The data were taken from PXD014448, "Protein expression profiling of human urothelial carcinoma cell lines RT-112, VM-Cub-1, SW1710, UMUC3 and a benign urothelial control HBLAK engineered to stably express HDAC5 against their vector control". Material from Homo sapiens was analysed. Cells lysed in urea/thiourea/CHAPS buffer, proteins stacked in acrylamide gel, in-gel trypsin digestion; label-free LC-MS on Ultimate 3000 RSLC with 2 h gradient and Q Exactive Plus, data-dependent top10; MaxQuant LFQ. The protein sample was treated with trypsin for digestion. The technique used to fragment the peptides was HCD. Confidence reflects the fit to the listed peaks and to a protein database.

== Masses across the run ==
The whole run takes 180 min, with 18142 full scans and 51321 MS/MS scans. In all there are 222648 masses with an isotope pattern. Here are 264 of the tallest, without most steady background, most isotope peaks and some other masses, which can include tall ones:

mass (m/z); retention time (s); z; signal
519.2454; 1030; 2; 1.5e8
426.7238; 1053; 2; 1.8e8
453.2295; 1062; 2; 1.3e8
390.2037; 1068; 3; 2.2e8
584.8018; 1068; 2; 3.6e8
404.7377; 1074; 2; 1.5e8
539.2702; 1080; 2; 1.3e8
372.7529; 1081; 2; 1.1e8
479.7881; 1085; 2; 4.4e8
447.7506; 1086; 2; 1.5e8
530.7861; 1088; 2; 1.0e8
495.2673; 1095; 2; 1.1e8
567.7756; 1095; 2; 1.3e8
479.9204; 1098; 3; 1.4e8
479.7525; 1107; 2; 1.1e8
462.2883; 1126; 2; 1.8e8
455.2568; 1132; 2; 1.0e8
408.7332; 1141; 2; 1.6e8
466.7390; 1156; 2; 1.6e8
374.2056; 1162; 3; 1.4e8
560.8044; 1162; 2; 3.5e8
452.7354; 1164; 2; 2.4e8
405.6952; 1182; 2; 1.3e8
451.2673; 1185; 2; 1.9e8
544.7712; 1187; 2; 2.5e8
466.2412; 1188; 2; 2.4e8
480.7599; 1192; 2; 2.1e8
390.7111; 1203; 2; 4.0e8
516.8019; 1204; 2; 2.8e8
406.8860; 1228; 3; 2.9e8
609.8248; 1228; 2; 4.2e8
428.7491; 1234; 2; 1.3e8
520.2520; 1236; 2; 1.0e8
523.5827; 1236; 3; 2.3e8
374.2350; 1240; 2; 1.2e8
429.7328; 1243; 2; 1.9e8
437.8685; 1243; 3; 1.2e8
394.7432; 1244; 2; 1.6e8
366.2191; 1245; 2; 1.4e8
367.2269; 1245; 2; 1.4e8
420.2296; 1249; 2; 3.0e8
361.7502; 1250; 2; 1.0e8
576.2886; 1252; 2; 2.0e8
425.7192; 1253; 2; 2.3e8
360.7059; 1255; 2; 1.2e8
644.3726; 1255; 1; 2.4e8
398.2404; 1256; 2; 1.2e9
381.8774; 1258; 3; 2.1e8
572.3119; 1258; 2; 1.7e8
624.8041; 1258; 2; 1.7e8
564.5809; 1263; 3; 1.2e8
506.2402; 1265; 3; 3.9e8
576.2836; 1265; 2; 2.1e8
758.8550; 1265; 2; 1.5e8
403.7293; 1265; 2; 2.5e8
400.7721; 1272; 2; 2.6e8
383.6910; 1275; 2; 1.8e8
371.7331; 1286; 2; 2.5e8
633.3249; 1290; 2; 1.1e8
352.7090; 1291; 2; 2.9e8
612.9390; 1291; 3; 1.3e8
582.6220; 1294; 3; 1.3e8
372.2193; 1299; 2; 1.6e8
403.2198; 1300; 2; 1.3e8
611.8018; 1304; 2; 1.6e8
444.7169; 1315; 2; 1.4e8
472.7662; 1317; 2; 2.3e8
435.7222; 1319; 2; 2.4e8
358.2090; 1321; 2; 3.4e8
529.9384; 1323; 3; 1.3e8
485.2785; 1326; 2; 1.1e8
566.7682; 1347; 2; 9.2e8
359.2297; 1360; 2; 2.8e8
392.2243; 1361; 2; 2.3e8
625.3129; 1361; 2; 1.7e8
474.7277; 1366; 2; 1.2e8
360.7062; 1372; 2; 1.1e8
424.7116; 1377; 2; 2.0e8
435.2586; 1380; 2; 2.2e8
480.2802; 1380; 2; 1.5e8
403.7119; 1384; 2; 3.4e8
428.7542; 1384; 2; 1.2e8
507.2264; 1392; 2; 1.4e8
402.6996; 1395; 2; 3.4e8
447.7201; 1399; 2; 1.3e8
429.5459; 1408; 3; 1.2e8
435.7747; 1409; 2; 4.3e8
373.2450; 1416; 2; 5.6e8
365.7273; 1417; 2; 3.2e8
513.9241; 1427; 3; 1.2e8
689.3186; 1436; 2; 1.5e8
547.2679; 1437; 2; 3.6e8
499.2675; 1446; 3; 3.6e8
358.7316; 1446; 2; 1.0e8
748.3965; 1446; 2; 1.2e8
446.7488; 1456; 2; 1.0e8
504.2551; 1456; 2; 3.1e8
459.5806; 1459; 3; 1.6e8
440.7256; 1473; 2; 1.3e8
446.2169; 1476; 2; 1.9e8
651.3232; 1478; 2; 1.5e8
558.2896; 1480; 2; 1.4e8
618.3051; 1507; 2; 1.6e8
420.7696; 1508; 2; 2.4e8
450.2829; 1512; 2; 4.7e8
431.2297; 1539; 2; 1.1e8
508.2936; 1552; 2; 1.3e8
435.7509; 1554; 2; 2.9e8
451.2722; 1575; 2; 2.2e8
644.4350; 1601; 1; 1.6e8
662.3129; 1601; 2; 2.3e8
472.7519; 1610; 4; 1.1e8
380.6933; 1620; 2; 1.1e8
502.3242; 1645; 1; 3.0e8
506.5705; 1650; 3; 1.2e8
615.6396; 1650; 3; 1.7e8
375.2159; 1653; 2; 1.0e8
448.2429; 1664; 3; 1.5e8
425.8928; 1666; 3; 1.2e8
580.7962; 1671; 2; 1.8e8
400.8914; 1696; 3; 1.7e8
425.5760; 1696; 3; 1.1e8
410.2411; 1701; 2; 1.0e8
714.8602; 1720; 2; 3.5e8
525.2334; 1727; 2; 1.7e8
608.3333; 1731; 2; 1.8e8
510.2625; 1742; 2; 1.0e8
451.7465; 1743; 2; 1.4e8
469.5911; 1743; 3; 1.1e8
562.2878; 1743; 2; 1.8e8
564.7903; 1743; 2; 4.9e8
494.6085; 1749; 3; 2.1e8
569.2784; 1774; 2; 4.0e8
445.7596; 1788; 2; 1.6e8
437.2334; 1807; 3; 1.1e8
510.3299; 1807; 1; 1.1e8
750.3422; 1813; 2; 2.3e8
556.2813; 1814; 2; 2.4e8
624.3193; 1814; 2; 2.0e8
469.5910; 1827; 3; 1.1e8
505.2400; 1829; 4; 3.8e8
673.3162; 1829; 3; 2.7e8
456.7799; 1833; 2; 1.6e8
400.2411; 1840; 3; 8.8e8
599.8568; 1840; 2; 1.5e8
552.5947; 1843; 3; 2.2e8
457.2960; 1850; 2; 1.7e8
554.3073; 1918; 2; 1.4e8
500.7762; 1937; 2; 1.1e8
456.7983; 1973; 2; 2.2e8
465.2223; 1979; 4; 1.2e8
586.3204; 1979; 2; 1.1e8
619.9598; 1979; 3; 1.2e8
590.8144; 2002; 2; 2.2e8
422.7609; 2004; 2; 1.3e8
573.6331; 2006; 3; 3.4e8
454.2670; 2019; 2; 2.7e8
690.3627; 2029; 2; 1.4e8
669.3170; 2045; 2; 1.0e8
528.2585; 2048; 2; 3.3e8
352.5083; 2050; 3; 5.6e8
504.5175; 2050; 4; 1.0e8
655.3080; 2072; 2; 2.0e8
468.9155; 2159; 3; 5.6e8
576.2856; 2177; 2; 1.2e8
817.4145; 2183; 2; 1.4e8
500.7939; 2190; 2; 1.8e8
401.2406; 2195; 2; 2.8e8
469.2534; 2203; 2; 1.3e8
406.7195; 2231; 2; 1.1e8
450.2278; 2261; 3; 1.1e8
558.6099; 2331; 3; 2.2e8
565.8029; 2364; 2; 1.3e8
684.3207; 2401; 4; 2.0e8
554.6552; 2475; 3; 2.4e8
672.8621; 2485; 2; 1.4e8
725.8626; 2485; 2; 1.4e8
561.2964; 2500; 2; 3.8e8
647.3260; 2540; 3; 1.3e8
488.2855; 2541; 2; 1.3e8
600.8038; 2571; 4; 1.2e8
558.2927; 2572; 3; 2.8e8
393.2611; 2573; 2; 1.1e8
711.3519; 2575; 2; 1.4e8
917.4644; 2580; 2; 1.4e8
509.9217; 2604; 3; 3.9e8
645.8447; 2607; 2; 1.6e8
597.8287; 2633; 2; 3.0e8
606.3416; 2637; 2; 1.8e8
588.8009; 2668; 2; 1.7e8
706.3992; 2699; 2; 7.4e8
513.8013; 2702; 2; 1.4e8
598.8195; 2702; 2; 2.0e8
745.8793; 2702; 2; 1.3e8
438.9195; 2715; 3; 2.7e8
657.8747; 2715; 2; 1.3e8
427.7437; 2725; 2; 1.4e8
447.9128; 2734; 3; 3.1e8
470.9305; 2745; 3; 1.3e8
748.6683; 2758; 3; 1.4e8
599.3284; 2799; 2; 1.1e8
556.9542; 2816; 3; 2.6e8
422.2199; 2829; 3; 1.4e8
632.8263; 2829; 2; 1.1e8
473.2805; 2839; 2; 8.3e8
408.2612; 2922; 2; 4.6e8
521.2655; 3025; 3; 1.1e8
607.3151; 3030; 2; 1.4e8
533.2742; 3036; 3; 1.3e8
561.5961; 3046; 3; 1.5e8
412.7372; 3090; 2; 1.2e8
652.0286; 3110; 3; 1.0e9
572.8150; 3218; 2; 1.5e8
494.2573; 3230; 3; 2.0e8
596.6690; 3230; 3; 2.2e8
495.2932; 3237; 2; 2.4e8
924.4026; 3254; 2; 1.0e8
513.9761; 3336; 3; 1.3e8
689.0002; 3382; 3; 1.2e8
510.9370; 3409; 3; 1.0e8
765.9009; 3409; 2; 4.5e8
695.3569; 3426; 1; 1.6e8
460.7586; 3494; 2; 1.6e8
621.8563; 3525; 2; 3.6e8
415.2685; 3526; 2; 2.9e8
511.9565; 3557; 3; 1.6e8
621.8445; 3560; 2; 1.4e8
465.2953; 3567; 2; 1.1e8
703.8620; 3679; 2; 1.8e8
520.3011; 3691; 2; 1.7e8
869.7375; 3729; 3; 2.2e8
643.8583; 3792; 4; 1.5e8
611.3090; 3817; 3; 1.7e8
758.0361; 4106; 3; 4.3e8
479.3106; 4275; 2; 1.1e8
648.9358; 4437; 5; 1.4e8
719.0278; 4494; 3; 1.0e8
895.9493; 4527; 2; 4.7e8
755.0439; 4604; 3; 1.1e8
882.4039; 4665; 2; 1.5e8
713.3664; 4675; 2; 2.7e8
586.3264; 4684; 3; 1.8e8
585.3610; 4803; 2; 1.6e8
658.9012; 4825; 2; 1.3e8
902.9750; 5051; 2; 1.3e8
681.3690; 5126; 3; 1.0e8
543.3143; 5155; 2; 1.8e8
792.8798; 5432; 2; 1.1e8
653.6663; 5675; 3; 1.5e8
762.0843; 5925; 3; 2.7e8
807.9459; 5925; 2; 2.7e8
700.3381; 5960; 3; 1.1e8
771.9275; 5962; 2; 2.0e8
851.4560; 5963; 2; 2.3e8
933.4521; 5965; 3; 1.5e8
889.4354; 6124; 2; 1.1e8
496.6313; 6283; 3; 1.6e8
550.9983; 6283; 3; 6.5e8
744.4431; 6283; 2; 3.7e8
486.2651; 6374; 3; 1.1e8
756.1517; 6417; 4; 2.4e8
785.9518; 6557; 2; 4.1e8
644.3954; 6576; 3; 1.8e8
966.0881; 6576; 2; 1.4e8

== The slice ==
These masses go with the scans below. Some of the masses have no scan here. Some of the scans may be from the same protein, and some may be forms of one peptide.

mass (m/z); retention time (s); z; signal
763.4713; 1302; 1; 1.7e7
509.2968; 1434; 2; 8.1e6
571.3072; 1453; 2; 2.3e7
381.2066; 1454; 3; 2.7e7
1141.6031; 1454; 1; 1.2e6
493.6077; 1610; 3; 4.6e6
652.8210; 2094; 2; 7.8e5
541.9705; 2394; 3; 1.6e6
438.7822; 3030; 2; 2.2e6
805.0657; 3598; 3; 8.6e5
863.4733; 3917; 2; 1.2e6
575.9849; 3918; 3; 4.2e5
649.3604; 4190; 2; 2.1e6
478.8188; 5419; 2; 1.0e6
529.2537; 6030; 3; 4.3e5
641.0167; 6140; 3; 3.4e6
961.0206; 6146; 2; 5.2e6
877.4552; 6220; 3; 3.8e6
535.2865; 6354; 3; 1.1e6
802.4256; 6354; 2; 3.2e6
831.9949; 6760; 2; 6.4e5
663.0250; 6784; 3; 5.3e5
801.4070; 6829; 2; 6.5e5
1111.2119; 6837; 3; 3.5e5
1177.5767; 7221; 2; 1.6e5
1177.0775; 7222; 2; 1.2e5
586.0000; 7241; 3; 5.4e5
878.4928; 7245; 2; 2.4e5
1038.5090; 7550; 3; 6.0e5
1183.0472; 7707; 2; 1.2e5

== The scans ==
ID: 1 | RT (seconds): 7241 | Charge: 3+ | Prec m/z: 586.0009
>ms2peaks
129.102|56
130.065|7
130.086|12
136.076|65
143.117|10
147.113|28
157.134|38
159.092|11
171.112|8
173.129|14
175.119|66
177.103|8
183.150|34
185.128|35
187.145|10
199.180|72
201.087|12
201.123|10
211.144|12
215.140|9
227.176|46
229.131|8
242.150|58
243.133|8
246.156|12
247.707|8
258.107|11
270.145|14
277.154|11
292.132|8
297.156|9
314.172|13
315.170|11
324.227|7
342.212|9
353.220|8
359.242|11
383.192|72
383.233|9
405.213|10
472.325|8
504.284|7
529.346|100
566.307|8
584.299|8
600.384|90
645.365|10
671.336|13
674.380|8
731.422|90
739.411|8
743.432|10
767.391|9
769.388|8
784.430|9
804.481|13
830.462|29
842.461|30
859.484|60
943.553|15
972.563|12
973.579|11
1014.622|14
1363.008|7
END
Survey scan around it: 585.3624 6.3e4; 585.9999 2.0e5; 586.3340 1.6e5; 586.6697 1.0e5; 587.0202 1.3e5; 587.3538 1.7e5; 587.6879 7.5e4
Match: IAEGVNSLLQMAGLLAR
Estimated confidence: 0.99
Protein: Replication factor C subunit 2 (RFC2, P35250)
Fragment matches:
143.117	int. GL-CO
157.134	a2
171.112	int. GL
173.129	int. SL-CO
175.119	y1
185.128	b2
199.180	int. LL-CO
201.087	int. AE
201.123	int. SL
227.176	int. LL
229.131	y2-NH3
242.150	int. LQ
246.156	y2
258.107	int. AEG
314.172	b3
342.212	y3-NH3
359.242	y3
472.325	y4
529.346	y5
584.299	b6
600.384	y6
671.336	b7
731.422	y7
767.391	b8-NH3
784.430	b8
842.461	y8-NH3
859.484	y8
972.563	y9

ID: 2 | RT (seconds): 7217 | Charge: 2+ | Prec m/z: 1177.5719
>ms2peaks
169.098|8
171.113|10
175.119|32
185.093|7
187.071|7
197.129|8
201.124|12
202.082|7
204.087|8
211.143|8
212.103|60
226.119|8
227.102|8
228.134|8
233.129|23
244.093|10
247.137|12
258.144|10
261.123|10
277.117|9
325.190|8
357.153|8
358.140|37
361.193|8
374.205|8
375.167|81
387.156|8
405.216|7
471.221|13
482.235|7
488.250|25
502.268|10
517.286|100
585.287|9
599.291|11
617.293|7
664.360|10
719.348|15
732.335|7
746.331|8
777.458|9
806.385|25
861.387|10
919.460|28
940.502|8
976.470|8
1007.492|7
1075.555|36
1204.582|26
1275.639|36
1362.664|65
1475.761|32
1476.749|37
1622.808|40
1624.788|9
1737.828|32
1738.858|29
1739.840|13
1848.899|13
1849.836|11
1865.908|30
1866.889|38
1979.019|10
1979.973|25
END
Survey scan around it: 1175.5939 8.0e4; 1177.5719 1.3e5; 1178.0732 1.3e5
Match: NPYLQ(deam)DFLSAEGVLSSDGVWR
Estimated confidence: 0.98
Protein: Protein misato homolog 1 (MSTO1, Q9BUK6)
Fragment matches:
175.119	y1
187.071	int. EG
201.124	int. LS
212.103	b2
233.129	int. PY-CO
261.123	int. PY
357.153	b3-H2O
358.140	b3-NH3
361.193	y2
374.205	int. PYL
375.167	b3
471.221	b4-NH3
488.250	b4
517.286	y4
599.291	b5-H2O
617.293	b5
719.348	y6
806.385	y7
861.387	b7-H2O
919.460	y8
1075.555	y10
1204.582	y11
1275.639	y12
1362.664	y13
1475.761	y14
1622.808	y15
1737.828	y16
1848.899	y17-H2O
1849.836	y17-NH3
1866.889	y17
1979.973	y18

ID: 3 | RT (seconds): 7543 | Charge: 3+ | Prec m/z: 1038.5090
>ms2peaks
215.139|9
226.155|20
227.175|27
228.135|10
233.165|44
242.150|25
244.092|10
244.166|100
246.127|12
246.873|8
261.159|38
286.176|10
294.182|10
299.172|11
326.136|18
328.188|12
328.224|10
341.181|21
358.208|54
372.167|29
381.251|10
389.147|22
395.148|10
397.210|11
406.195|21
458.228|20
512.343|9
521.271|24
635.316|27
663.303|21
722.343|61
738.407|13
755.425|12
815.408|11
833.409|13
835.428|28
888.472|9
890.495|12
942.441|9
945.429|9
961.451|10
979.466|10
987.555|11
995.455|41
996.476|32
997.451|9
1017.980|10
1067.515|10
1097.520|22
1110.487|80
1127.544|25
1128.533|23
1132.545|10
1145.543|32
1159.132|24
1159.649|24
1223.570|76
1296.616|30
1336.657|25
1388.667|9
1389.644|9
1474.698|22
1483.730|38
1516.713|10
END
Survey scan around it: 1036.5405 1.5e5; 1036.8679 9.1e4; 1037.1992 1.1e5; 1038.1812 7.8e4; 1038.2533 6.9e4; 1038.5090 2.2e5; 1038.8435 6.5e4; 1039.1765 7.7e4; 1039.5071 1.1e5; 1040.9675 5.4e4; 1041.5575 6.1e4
Match: LLTALNEC(cam)TEWGQIFILDC(cam)LSNYNPK selected as M+1
Estimated confidence: 0.90
Fragment matches:
215.139	int. LT
226.155	y2-H2O
227.175	b2
228.135	int. LN
233.165	int. IF-CO
242.150	int. QI
244.092	int. NE
244.166	y2
261.159	int. IF
286.176	int. LTA
299.172	int. ALN
328.224	b3
341.181	y3-NH3
358.208	y3
372.167	int. WGQ
381.251	b4-H2O
389.147	int. LDC(cam)
512.343	b5
521.271	y4
635.316	y5
722.343	y6
738.407	b7-NH3
755.425	b7
835.428	y7
995.455	y8
1110.487	y9
1127.544	b10-H2O
1128.533	b10-NH3
1145.543	b10
1223.570	y10
1336.657	y11
1388.667	b12
1483.730	y12
1516.713	b13

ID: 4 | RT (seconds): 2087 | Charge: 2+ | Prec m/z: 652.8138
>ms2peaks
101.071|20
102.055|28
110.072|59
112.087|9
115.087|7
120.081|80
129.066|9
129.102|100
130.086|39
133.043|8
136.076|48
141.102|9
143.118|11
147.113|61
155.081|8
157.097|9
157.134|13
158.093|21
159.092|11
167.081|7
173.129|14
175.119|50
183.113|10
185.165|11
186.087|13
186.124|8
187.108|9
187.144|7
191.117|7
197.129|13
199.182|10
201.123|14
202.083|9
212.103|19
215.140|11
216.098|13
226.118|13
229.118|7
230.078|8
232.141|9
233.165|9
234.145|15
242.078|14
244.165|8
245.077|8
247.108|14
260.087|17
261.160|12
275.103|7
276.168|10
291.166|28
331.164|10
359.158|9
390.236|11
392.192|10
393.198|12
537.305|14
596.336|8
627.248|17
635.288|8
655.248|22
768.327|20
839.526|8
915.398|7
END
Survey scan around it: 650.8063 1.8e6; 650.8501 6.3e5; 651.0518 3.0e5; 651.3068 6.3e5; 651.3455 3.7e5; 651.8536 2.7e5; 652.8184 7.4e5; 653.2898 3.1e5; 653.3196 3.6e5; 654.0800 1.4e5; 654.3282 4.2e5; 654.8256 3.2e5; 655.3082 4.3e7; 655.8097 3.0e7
Match: (pyro)-QYENHIFVGSK
Estimated confidence: 0.90
Protein: Large ribosomal subunit protein mL65 (MRPS30, Q9NP92)
Fragment matches:
101.071	Q immonium
102.055	E immonium
110.072	H immonium
120.081	F immonium
129.102	y1-H2O
130.086	y1-NH3
136.076	Y immonium
147.113	y1
234.145	y2
247.108	a2
275.103	b2
291.166	y3
390.236	y4
537.305	y5
627.248	a5
655.248	b5
768.327	b6
915.398	b7

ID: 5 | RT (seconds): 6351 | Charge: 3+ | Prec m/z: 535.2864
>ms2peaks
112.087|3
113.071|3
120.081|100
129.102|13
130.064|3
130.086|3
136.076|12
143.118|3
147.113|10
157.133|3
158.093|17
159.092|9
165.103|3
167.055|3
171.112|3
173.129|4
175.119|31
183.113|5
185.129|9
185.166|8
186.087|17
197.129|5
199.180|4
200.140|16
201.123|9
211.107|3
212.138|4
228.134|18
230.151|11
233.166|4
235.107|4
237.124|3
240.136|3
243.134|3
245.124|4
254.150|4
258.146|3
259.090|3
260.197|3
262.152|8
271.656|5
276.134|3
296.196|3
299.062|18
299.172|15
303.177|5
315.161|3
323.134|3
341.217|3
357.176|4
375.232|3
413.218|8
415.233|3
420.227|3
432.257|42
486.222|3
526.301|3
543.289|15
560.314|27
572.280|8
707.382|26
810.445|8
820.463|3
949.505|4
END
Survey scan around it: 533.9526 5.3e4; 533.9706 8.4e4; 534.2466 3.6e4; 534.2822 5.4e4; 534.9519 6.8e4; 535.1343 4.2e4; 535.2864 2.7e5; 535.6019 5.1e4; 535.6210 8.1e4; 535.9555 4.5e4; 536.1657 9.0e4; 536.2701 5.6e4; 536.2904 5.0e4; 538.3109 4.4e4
Match: NAINIEELFQGISR
Estimated confidence: 0.99
Protein: Ras-related protein Rab-31 (RAB31, Q13636)
Fragment matches:
112.087	R-NH3 immonium
120.081	F immonium
143.118	int. GI-CO
157.133	int. AI-CO
158.093	a2
171.112	int. GI
173.129	int. IS-CO
175.119	y1
183.113	int. IS-H2O
185.129	int. AI
186.087	b2
200.140	int. IN-CO
201.123	int. IS
228.134	int. IN
240.136	int. GIS-H2O
243.134	int. IE
245.124	y2-NH3
258.146	int. GIS
259.090	int. EE
262.152	y2
271.656	y5-H2O 2+
276.134	int. FQ
299.172	b3
341.217	int. INI
357.176	int. NIE
375.232	y3
413.218	b4
415.233	y4-NH3
432.257	y4
486.222	int. NIEE
526.301	b5
543.289	y5-NH3
560.314	y5
707.382	y6
820.463	y7
949.505	y8

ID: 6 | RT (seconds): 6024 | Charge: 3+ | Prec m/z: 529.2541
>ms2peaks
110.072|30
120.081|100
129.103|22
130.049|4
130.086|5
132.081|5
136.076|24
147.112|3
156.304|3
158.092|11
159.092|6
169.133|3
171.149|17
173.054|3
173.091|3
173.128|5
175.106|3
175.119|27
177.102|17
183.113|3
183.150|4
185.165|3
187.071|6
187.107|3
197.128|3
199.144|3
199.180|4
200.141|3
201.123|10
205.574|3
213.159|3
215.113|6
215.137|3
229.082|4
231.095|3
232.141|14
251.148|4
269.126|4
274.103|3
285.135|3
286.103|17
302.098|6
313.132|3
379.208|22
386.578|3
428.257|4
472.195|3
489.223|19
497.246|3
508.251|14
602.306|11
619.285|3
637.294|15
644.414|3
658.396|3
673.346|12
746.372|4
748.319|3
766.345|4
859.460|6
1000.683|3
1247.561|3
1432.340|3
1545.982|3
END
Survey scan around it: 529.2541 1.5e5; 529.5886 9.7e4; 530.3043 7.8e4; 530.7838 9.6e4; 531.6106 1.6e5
Match: (cam)-FFHLAFEEEFGR
Estimated confidence: 0.70
Alternative assignments: FFH(cam)LAFEEEFGR [0.05]; something else [0.25]
Positional isomers that this scan does not fully resolve.
Protein: Eukaryotic translation initiation factor 3 subunit I (EIF3I, Q13347), if the peptide is right
Fragment matches for the leading candidate:
110.072	H immonium
120.081	F immonium
158.092	y1-NH3
175.119	y1
177.102	a1
215.113	y2-NH3
232.141	y2
251.148	int. HL
285.135	int. FH
379.208	y3
489.223	b3
508.251	y4
602.306	b4
619.285	y5-H2O
637.294	y5
673.346	b5
748.319	y6-H2O

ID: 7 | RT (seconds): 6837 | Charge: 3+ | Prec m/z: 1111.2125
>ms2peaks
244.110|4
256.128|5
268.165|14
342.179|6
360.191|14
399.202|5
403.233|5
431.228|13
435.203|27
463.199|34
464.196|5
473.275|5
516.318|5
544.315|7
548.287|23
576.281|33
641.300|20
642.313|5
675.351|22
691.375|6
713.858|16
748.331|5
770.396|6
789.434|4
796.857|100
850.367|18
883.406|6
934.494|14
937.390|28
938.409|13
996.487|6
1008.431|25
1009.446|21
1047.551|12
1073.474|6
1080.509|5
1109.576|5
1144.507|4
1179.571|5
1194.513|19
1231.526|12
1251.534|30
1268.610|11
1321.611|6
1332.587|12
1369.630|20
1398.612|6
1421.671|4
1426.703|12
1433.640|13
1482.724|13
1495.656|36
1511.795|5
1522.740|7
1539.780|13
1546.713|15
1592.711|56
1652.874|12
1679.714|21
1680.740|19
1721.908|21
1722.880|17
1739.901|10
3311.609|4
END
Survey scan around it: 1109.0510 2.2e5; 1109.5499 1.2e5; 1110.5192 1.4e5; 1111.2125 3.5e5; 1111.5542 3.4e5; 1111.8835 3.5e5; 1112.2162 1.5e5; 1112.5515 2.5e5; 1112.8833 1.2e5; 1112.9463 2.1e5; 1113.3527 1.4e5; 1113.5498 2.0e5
Match: APVYLFEQVQHNLLSPPFGWASGSQDSNSR
Estimated confidence: 0.99
Protein: E3 ubiquitin-protein ligase UBR4 (UBR4, Q5T4S7)
Fragment matches:
268.165	b3
342.179	int. PPF
360.191	int. PVY
399.202	int. PPFG
403.233	a4
431.228	b4
473.275	int. PVYL
516.318	a5
544.315	b5
691.375	b6
713.858	b12 2+
748.331	y14 2+
770.396	b13 2+
796.857	y15 2+
850.367	y8
937.390	y9
1008.431	y10
1047.551	b9
1194.513	y11
1251.534	y12
1398.612	y13
1426.703	b12
1495.656	y14
1511.795	a13
1522.740	b13-NH3
1539.780	b13
1592.711	y15
1652.874	b14
1679.714	y16
1721.908	b15-H2O
1722.880	b15-NH3
1739.901	b15

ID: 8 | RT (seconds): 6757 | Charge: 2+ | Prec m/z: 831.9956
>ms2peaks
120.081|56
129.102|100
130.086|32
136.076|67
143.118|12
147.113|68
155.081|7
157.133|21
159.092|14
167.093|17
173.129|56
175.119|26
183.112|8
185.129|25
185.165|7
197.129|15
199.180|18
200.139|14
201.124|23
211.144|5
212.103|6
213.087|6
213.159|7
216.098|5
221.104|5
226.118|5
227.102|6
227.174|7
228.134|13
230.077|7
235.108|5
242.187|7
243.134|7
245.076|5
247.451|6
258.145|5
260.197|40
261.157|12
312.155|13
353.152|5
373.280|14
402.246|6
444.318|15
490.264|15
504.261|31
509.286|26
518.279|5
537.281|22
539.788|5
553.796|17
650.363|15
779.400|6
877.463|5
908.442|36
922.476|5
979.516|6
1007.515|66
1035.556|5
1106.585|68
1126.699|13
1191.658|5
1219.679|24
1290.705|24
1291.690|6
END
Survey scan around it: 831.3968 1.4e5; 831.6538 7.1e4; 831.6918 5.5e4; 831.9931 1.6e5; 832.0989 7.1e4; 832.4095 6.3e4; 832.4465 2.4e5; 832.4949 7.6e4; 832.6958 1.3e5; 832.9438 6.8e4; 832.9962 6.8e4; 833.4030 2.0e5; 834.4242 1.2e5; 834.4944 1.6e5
Match: ALTGH(cam)LEEVVLALLK
Estimated confidence: 0.65
Alternative assignments: something else [0.35]
Protein: Annexin A1 (ANXA1, P04083), if the peptide is right
Fragment matches:
129.102	y1-H2O
130.086	y1-NH3
147.113	y1
157.133	a2
185.129	b2
185.165	int. VL-CO
199.180	int. LL-CO
213.159	int. VL
227.174	int. LL
242.187	y2-H2O
243.134	int. LE
260.197	y2
373.280	y3
444.318	y4
504.261	b9 2+
509.286	a5
537.281	b5
553.796	b10 2+
650.363	b6
779.400	b7
908.442	b8
979.516	a9
1007.515	b9
1106.585	b10
1126.699	y10
1219.679	b11
1290.705	b12

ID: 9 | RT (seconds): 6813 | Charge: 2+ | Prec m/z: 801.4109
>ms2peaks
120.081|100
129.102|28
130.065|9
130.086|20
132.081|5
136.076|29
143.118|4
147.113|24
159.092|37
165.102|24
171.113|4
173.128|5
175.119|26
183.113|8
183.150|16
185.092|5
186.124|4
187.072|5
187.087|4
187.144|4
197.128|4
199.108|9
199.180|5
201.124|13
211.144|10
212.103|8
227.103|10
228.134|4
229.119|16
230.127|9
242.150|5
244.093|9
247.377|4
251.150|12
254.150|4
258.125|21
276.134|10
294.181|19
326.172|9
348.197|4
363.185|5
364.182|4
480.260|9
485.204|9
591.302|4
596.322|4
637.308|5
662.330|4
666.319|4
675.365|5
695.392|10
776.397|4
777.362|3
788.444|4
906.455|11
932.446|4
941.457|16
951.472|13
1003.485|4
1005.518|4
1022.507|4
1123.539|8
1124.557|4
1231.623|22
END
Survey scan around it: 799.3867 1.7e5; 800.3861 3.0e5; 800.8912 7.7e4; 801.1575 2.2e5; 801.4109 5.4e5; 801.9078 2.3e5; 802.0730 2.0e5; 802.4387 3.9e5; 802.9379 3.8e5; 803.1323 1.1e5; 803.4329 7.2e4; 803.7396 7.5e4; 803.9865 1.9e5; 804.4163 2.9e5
Match: AWLPEVMILVC(cam)DR
Estimated confidence: 0.99
Protein: Alpha- and gamma-adaptin-binding protein p34 (AAGAB, Q6PD74)
Fragment matches:
159.092	W immonium
175.119	y1
230.127	a2
258.125	b2
662.330	y5
906.455	y7
1005.518	y8
1231.623	y10

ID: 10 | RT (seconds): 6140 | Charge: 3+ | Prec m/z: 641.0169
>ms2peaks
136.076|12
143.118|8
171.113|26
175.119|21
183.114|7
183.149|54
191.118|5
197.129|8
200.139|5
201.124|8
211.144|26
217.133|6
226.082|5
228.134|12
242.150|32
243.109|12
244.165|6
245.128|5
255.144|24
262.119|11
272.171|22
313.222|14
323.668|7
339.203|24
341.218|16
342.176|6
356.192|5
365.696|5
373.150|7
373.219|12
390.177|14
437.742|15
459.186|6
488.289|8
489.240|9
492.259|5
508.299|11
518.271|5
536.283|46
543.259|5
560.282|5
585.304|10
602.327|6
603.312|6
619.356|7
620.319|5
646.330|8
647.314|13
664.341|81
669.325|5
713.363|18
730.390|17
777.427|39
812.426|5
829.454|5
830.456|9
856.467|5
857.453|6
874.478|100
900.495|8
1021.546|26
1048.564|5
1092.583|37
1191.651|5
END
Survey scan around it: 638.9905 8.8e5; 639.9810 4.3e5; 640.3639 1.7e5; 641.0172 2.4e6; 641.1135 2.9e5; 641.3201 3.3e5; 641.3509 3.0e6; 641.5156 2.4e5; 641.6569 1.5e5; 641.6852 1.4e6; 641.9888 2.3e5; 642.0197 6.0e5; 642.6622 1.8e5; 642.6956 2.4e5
Match: LGAVFNQVAFPLQYTPR
Estimated confidence: 0.99
Protein: Splicing factor 3B subunit 3 (SF3B3, Q15393)
Fragment matches:
136.076	Y immonium
143.118	a2
171.113	b2
175.119	y1
183.149	int. PL-CO
200.139	int. QV-CO
211.144	int. PL
217.133	int. FP-CO
228.134	int. QV
242.150	b3
243.109	int. NQ
245.128	int. FP
255.144	y2-NH3
262.119	int. FN
272.171	y2
313.222	a4
323.668	y5-H2O 2+
339.203	int. PLQ
341.218	b4
342.176	int. NQV
356.192	y3-NH3
373.219	y3
390.177	int. FNQ
437.742	y7 2+
488.289	b5
518.271	y4-H2O
536.283	y4
585.304	b6-NH3
602.327	b6
603.312	int. PLQYT
646.330	y5-H2O
647.314	y5-NH3
664.341	y5
713.363	b7-NH3
730.390	b7
777.427	y6
812.426	b8-NH3
829.454	b8
856.467	y7-H2O
857.453	y7-NH3
874.478	y7
900.495	b9
1021.546	y8
1092.583	y9
1191.651	y10

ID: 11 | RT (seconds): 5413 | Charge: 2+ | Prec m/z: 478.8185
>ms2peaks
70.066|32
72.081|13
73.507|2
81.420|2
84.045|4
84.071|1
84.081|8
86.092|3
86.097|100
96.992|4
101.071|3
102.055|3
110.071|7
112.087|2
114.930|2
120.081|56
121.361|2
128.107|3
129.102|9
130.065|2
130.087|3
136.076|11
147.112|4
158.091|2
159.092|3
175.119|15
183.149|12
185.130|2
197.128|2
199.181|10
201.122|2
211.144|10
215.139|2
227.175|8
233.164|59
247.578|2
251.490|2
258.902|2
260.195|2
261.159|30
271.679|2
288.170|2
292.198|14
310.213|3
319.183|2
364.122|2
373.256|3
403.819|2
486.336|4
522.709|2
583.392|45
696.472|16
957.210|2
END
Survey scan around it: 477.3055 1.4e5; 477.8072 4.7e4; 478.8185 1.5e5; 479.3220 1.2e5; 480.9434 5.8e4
Match: FLLPIVVR
Estimated confidence: 0.99
Protein: Serine/threonine-protein phosphatase 4 regulatory subunit 1 (PPP4R1, Q8TF05)
Fragment matches:
70.066	P immonium
72.081	V immonium
86.097	L/I immonium
112.087	R-NH3 immonium
120.081	F immonium
158.091	y1-NH3
175.119	y1
183.149	int. LP-CO
199.181	int. LL-CO
211.144	int. LP
227.175	int. LL
233.164	a2
261.159	b2
292.198	y5 2+
310.213	int. PIV
373.256	y3
486.336	y4
583.392	y5
696.472	y6

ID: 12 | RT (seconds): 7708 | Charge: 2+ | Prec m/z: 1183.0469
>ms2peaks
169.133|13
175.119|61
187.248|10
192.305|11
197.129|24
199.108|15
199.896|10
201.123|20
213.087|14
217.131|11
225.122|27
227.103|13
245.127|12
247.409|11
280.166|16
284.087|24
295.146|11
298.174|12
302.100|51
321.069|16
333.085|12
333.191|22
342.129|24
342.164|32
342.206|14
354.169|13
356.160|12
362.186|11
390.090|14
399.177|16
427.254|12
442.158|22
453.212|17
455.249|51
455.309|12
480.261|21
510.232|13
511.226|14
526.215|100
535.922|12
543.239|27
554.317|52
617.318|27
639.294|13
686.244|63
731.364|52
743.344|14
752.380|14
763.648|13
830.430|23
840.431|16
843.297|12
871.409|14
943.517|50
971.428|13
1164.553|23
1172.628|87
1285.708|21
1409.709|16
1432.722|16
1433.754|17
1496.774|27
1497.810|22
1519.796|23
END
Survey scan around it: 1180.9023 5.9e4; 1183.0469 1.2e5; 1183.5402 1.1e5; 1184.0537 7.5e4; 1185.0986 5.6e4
Match: (pyro)-QLEGDC(cam)C(cam)SFITQLVNHFWK
Estimated confidence: 0.99
Protein: E3 ubiquitin-protein ligase UBR4 (UBR4, Q5T4S7)
Fragment matches:
197.129	a2
225.122	b2
284.087	int. EGD-H2O
302.100	int. EGD
333.085	int. GDC(cam)
333.191	y2
354.169	b3
399.177	int. NHF
480.261	y3
526.215	b5
617.318	y4
686.244	b6
731.364	y5
830.430	y6
840.431	y13 2+
943.517	y7
1172.628	y9
1285.708	y10
1519.796	y12

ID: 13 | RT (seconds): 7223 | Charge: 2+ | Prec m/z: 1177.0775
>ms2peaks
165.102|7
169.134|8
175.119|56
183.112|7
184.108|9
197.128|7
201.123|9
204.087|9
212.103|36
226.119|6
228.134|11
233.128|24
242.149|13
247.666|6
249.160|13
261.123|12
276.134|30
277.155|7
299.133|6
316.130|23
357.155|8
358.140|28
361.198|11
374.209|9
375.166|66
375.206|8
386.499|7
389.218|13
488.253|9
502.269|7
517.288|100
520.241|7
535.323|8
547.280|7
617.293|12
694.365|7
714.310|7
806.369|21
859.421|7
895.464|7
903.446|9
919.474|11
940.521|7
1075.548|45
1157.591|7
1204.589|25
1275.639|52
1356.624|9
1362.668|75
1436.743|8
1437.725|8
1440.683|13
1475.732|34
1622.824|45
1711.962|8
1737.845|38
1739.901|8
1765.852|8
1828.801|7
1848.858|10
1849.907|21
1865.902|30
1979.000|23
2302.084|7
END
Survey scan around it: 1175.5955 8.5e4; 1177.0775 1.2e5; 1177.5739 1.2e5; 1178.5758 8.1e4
Compared with scan 2, the neutral mass is about 0.99 Da lighter. Recurring here: scan 2's y8, y10, y11, y12, y13, y14, y15 and y16. Shifted by that mass: that scan's y17 to 1865.902, y18 to 1979.000.
Match: NPYLQDFLSAEGVLSSDGVWR
Estimated confidence: 0.99
Protein: Protein misato homolog 1 (MSTO1, Q9BUK6)
Fragment matches:
175.119	y1
183.112	int. LS-H2O
184.108	a2
201.123	int. LS
212.103	b2
233.128	int. PY-CO
242.149	int. LQ
249.160	int. YL-CO
261.123	int. PY
277.155	int. YL
357.155	b3-H2O
358.140	b3-NH3
361.198	y2
374.209	int. PYL
375.166	b3
488.253	b4
502.269	int. PYLQ
517.288	y4
520.241	int. YLQD
617.293	int. PYLQD
714.310	b6-NH3
806.369	y7
919.474	y8
1075.548	y10
1204.589	y11
1275.639	y12
1362.668	y13
1475.732	y14
1622.824	y15
1737.845	y16
1848.858	y17-NH3
1865.902	y17
1979.000	y18

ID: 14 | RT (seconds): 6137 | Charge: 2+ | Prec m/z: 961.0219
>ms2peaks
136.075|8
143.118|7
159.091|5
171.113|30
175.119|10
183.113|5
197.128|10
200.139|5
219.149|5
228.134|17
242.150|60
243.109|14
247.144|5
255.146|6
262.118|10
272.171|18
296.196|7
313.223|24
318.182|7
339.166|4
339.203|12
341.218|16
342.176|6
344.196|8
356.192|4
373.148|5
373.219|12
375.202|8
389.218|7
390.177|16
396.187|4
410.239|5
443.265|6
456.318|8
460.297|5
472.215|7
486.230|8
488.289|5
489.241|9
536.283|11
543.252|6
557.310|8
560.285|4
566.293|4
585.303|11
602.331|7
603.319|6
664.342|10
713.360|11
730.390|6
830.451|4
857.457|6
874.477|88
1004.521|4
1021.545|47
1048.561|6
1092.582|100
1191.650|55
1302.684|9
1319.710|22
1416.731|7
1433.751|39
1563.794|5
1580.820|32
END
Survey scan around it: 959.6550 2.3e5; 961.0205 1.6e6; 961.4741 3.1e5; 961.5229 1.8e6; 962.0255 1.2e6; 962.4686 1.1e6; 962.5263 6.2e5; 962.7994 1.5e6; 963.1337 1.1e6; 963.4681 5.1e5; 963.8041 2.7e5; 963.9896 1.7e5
The same neutral mass as scan 10, at another charge and at about the same time. The peaks in common include scan 10's y2, y3, y4, y5, y7, y8, y9 and y10.
Match: LGAVFNQVAFPLQYTPR
Estimated confidence: 0.99
Protein: Splicing factor 3B subunit 3 (SF3B3, Q15393)
Fragment matches:
136.075	Y immonium
143.118	a2
171.113	b2
175.119	y1
200.139	int. QV-CO
219.149	int. VF-CO
228.134	int. QV
242.150	b3
243.109	int. NQ
247.144	int. VF
255.146	y2-NH3
262.118	int. FN
272.171	y2
313.223	a4
318.182	int. AVF
339.203	int. PLQ
341.218	b4
342.176	int. NQV
356.192	y3-NH3
373.219	y3
375.202	int. GAVF
390.177	int. FNQ
488.289	b5
536.283	y4
585.303	b6-NH3
602.331	b6
664.342	y5
713.360	b7-NH3
730.390	b7
857.457	y7-NH3
874.477	y7
1004.521	y8-NH3
1021.545	y8
1092.582	y9
1191.650	y10
1302.684	y11-NH3
1319.710	y11
1416.731	y12-NH3
1433.751	y12
1563.794	y13-NH3
1580.820	y13

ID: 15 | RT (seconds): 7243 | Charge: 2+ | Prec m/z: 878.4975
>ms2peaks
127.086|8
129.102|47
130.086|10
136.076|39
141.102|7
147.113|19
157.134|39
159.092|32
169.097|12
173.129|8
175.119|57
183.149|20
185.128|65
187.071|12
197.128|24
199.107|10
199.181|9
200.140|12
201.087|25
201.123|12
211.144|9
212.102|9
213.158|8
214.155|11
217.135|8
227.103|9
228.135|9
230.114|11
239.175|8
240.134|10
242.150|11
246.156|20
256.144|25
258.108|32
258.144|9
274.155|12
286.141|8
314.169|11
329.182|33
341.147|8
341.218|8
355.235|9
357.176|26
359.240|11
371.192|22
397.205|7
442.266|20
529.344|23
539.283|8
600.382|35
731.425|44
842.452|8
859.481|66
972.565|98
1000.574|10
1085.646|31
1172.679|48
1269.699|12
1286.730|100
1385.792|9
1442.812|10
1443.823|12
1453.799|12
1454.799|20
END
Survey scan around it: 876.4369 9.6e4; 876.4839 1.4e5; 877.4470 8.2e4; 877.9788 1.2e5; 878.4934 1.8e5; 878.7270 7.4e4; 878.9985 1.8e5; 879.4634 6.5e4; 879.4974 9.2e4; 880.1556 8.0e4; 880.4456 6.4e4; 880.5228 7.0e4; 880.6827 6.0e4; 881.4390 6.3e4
The same neutral mass as scan 1, at another charge and at about the same time. The peaks in common include scan 1's y1, y2, y3, y5, y6, y7, y8 and y9.
Match: IAEGVNSLLQMAGLLAR
Estimated confidence: 0.99
Protein: Replication factor C subunit 2 (RFC2, P35250)
Fragment matches:
157.134	a2
173.129	int. SL-CO
175.119	y1
185.128	b2
187.071	int. EG
201.087	int. AE
201.123	int. SL
214.155	int. LQ-CO
242.150	int. LQ
246.156	y2
258.108	int. AEG
286.141	int. EGV
314.169	b3
355.235	int. LLQ
357.176	int. AEGV
359.240	y3
371.192	b4
442.266	int. SLLQ
529.344	y5
600.382	y6
731.425	y7
842.452	y8-NH3
859.481	y8
972.565	y9
1085.646	y10
1172.679	y11
1269.699	y12-NH3
1286.730	y12
1385.792	y13
1442.812	y14
1443.823	y14 isotope

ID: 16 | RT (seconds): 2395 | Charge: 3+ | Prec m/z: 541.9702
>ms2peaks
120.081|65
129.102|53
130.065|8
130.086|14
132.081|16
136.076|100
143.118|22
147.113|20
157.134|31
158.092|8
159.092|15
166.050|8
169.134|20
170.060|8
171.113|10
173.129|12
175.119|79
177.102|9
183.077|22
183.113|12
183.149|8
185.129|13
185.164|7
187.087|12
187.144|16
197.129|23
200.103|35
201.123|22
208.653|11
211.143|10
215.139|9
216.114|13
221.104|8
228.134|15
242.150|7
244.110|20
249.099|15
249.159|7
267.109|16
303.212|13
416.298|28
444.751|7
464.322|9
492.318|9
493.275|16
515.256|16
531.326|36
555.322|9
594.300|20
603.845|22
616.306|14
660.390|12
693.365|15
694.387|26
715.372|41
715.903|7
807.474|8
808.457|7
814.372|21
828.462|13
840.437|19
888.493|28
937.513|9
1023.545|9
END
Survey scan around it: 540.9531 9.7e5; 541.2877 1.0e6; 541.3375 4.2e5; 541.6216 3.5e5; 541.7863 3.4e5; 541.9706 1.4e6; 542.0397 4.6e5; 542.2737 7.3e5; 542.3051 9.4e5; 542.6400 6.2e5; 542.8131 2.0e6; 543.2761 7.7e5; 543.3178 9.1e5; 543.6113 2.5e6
Match: no peptide assigned

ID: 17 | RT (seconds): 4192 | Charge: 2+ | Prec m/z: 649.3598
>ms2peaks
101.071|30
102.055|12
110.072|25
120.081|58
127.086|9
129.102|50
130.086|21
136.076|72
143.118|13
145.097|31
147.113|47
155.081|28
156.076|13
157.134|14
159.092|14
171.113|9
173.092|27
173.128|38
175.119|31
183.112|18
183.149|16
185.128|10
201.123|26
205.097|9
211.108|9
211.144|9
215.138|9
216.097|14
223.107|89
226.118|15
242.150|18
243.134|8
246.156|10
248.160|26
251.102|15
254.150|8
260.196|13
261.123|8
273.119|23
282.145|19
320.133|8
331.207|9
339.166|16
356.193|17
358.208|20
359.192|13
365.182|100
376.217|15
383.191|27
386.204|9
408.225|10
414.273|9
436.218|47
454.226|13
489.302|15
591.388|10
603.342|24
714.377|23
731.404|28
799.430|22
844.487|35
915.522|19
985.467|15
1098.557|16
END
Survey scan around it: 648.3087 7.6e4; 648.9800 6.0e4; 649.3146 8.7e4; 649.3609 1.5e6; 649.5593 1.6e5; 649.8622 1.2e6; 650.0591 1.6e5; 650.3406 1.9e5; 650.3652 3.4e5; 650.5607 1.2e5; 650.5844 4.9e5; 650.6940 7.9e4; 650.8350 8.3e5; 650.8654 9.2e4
Match: (pyro)-QVATALQNLQTK
Estimated confidence: 0.99
Protein: Vinculin (VCL, P18206)
Fragment matches:
101.071	Q immonium
129.102	y1-H2O
130.086	y1-NH3
147.113	y1
183.112	a2
211.108	b2
248.160	y2
254.150	a3
282.145	b3
356.193	int. LQN
358.208	y3-H2O
359.192	y3-NH3
365.182	b4-H2O
376.217	y3
383.191	b4
436.218	b5-H2O
454.226	b5
489.302	y4
603.342	y5
714.377	y6-NH3
731.404	y6
844.487	y7
915.522	y8

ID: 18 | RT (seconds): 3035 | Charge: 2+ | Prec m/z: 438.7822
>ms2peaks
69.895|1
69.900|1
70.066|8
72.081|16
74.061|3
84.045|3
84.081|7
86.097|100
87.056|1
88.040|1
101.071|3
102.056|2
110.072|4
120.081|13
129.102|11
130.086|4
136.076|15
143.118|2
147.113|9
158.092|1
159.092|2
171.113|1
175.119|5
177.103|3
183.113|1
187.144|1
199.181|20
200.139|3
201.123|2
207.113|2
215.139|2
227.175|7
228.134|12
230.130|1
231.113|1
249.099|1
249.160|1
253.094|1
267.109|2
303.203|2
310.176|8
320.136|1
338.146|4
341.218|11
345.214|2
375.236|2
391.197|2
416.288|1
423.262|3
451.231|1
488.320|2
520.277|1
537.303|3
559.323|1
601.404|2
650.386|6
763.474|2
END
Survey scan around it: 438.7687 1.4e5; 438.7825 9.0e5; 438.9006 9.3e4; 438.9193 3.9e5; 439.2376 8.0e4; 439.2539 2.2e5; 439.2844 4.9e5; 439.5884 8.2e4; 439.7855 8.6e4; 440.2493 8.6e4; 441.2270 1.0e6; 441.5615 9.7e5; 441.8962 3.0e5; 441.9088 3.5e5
Match: LLINLYK
Estimated confidence: 0.99
Protein: Nucleolar protein 11 (NOL11, Q9H8H0)
Fragment matches:
84.081	K-NH3 immonium
86.097	L/I immonium
87.056	N immonium
129.102	y1-H2O
130.086	y1-NH3
136.076	Y immonium
147.113	y1
199.181	a2
200.139	int. IN-CO
227.175	b2
228.134	int. IN
310.176	y2
341.218	int. LIN
391.197	int. NLY
423.262	y3
520.277	y4-NH3
537.303	y4
650.386	y5
763.474	y6
Likely co-fragmented peptide: EHALLAYTLGVK, charge 3, m/z 438.92; its peaks: b2 267.109, y3 303.203, b3 338.146, y4 416.288, b4 451.231

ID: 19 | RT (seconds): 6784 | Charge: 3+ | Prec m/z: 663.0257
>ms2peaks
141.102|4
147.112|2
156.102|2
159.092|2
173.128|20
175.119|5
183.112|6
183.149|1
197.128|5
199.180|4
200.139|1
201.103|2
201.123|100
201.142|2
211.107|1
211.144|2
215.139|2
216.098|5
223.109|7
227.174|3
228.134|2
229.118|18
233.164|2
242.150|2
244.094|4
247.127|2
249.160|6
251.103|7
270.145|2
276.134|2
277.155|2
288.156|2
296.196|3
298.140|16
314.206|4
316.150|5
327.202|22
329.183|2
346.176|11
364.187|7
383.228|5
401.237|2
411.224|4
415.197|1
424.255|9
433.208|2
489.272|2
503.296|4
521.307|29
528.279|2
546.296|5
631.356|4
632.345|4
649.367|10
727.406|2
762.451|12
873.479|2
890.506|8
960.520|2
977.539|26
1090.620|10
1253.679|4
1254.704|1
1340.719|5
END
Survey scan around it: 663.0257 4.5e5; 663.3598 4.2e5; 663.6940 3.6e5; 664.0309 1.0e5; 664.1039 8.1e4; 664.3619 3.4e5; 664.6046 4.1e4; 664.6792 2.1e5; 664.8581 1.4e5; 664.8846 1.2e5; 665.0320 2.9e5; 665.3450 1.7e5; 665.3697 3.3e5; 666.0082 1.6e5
Match: TVDLELEAQIDILRDNK selected as M+2
Estimated confidence: 0.50
Alternative assignments: something else [0.50]
Protein: Arfaptin-1 (ARFIP1, P53367), if the peptide is right
Fragment matches:
147.112	y1
173.128	a2
183.112	b2-H2O
201.123	b2
288.156	a3
298.140	b3-H2O
316.150	b3
411.224	b4-H2O
873.479	y7

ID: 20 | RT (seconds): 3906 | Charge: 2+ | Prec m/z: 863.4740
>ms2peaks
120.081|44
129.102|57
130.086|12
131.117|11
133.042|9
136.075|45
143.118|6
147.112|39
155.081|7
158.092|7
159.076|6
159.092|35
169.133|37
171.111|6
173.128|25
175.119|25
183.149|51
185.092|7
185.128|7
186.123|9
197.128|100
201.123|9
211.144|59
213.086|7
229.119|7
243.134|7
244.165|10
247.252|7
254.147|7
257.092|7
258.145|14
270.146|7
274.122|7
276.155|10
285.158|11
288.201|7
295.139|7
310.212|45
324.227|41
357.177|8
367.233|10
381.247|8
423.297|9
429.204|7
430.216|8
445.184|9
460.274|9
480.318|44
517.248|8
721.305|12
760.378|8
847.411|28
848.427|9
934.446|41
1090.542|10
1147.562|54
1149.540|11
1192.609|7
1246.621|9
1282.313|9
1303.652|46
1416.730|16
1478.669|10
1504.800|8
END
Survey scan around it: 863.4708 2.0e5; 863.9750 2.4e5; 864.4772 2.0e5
Match: VPIIGVGGVSSGQDALEK
Estimated confidence: 0.99
Protein: Dihydroorotate dehydrogenase (quinone), mitochondrial (DHODH, Q02127)
Fragment matches:
129.102	y1-H2O
130.086	y1-NH3
143.118	int. IG-CO
147.112	y1
169.133	a2
171.111	int. IG
183.149	int. PI-CO
185.128	int. AL
197.128	b2
211.144	int. PI
243.134	int. LE
258.145	y2-H2O
276.155	y2
310.212	b3
324.227	int. PII
381.247	int. PIIG
423.297	b4
460.274	y4
480.318	b5
760.378	y7
847.411	y8
934.446	y9
1090.542	y11
1147.562	y12
1246.621	y13
1303.652	y14
1416.730	y15

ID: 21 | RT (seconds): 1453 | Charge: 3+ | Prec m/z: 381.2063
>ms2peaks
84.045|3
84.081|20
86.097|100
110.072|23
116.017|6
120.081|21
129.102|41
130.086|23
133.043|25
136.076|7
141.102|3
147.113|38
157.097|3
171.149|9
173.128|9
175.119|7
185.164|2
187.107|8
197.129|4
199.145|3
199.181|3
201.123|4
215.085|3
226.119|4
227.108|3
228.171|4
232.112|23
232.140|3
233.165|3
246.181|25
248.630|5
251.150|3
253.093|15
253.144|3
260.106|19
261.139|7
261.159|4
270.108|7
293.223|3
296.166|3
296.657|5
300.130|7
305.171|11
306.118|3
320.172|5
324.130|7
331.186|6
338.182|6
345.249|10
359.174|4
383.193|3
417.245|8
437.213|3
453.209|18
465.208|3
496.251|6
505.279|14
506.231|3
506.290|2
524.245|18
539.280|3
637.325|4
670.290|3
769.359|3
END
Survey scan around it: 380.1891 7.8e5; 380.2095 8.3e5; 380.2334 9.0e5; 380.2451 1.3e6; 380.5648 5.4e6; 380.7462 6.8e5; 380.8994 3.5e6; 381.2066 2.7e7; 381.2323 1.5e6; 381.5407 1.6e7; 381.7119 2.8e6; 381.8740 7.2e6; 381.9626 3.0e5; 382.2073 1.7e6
Match: SLHDALC(cam)VVK
Estimated confidence: 0.99
Protein: T-complex protein 1 subunit alpha (TCP1, P17987)
Fragment matches:
84.081	K-NH3 immonium
86.097	L/I immonium
110.072	H immonium
129.102	y1-H2O
130.086	y1-NH3
133.043	C(cam) immonium
147.113	y1
171.149	int. VV-CO
173.128	y3 2+
199.145	int. VV
201.123	b2
227.108	b4 2+
228.171	y2-H2O
232.112	int. C(cam)V-CO
246.181	y2
251.150	int. LH
253.093	int. HD
253.144	y4 2+
260.106	int. C(cam)V
320.172	b3-H2O
324.130	int. HDA
338.182	b3
345.249	y3
359.174	int. C(cam)VV
437.213	int. LHDA
453.209	b4
496.251	a5
505.279	y4
506.231	b5-H2O
524.245	b5
637.325	b6

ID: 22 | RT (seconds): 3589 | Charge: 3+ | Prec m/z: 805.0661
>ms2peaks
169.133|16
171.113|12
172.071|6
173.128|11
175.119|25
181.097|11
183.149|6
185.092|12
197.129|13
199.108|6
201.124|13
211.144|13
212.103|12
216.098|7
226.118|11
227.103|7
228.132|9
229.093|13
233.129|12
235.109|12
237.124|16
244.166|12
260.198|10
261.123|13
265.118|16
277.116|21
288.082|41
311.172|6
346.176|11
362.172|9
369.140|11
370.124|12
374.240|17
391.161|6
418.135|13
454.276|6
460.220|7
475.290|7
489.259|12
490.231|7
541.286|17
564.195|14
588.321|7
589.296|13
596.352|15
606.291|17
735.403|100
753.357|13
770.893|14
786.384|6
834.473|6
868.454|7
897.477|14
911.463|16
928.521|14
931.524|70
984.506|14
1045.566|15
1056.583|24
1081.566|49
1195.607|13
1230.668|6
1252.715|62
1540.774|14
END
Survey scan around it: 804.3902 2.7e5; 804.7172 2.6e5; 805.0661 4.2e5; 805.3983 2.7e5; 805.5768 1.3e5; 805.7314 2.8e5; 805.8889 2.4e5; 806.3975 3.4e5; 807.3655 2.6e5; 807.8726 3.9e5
Match: GGPGSAVSPYPTFNPSSDVAALH(cam)K
Estimated confidence: 0.35
Alternative assignments: something else [0.65]
Protein: Annexin A1 (ANXA1, P04083), if the peptide is right
Fragment matches:
212.103	b3
454.276	y3
541.286	y10 2+
589.296	y11-H2O 2+
596.352	y5
770.893	y14 2+
897.477	y8
984.506	y9
1081.566	y10
1195.607	y11
1540.774	y14

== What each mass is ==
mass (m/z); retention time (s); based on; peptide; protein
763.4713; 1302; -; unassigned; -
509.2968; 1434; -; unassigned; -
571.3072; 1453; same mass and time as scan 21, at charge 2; SLHDALC(cam)VVK; TCP1
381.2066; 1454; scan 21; SLHDALC(cam)VVK; TCP1
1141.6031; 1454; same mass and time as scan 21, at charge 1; SLHDALC(cam)VVK; TCP1
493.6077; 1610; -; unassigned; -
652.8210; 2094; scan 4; (pyro)-QYENHIFVGSK; MRPS30
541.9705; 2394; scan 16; unassigned; -
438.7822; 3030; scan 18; LLINLYK; NOL11
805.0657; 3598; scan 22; GGPGSAVSPYPTFNPSSDVAALH(cam)K (only a guess); ANXA1, if the peptide is right
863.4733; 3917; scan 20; VPIIGVGGVSSGQDALEK; DHODH
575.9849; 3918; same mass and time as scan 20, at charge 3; VPIIGVGGVSSGQDALEK; DHODH
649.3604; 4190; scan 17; (pyro)-QVATALQNLQTK; VCL
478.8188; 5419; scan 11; FLLPIVVR; PPP4R1
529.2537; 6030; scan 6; (cam)-FFHLAFEEEFGR (uncertain); EIF3I, if the peptide is right
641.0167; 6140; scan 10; LGAVFNQVAFPLQYTPR; SF3B3
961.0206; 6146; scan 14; LGAVFNQVAFPLQYTPR; SF3B3
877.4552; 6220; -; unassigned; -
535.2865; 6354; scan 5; NAINIEELFQGISR; RAB31
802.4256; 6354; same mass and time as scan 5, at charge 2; NAINIEELFQGISR; RAB31
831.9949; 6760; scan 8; ALTGH(cam)LEEVVLALLK (uncertain); ANXA1, if the peptide is right
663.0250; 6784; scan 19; TVDLELEAQIDILRDNK selected as M+2 (only a guess); ARFIP1, if the peptide is right
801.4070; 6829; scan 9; AWLPEVMILVC(cam)DR; AAGAB
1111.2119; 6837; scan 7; APVYLFEQVQHNLLSPPFGWASGSQDSNSR; UBR4
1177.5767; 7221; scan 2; NPYLQ(deam)DFLSAEGVLSSDGVWR; MSTO1
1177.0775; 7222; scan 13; NPYLQDFLSAEGVLSSDGVWR; MSTO1
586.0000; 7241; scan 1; IAEGVNSLLQMAGLLAR; RFC2
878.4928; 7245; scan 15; IAEGVNSLLQMAGLLAR; RFC2
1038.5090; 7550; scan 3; LLTALNEC(cam)TEWGQIFILDC(cam)LSNYNPK selected as M+1; -
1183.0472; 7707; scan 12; (pyro)-QLEGDC(cam)C(cam)SFITQLVNHFWK; UBR4

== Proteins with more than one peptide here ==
- Scans 7 and 12: 2 peptides of E3 ubiquitin-protein ligase UBR4 (UBR4, Q5T4S7). These scans cover residues 872-901 and 2613-2631 of its 5183 residues.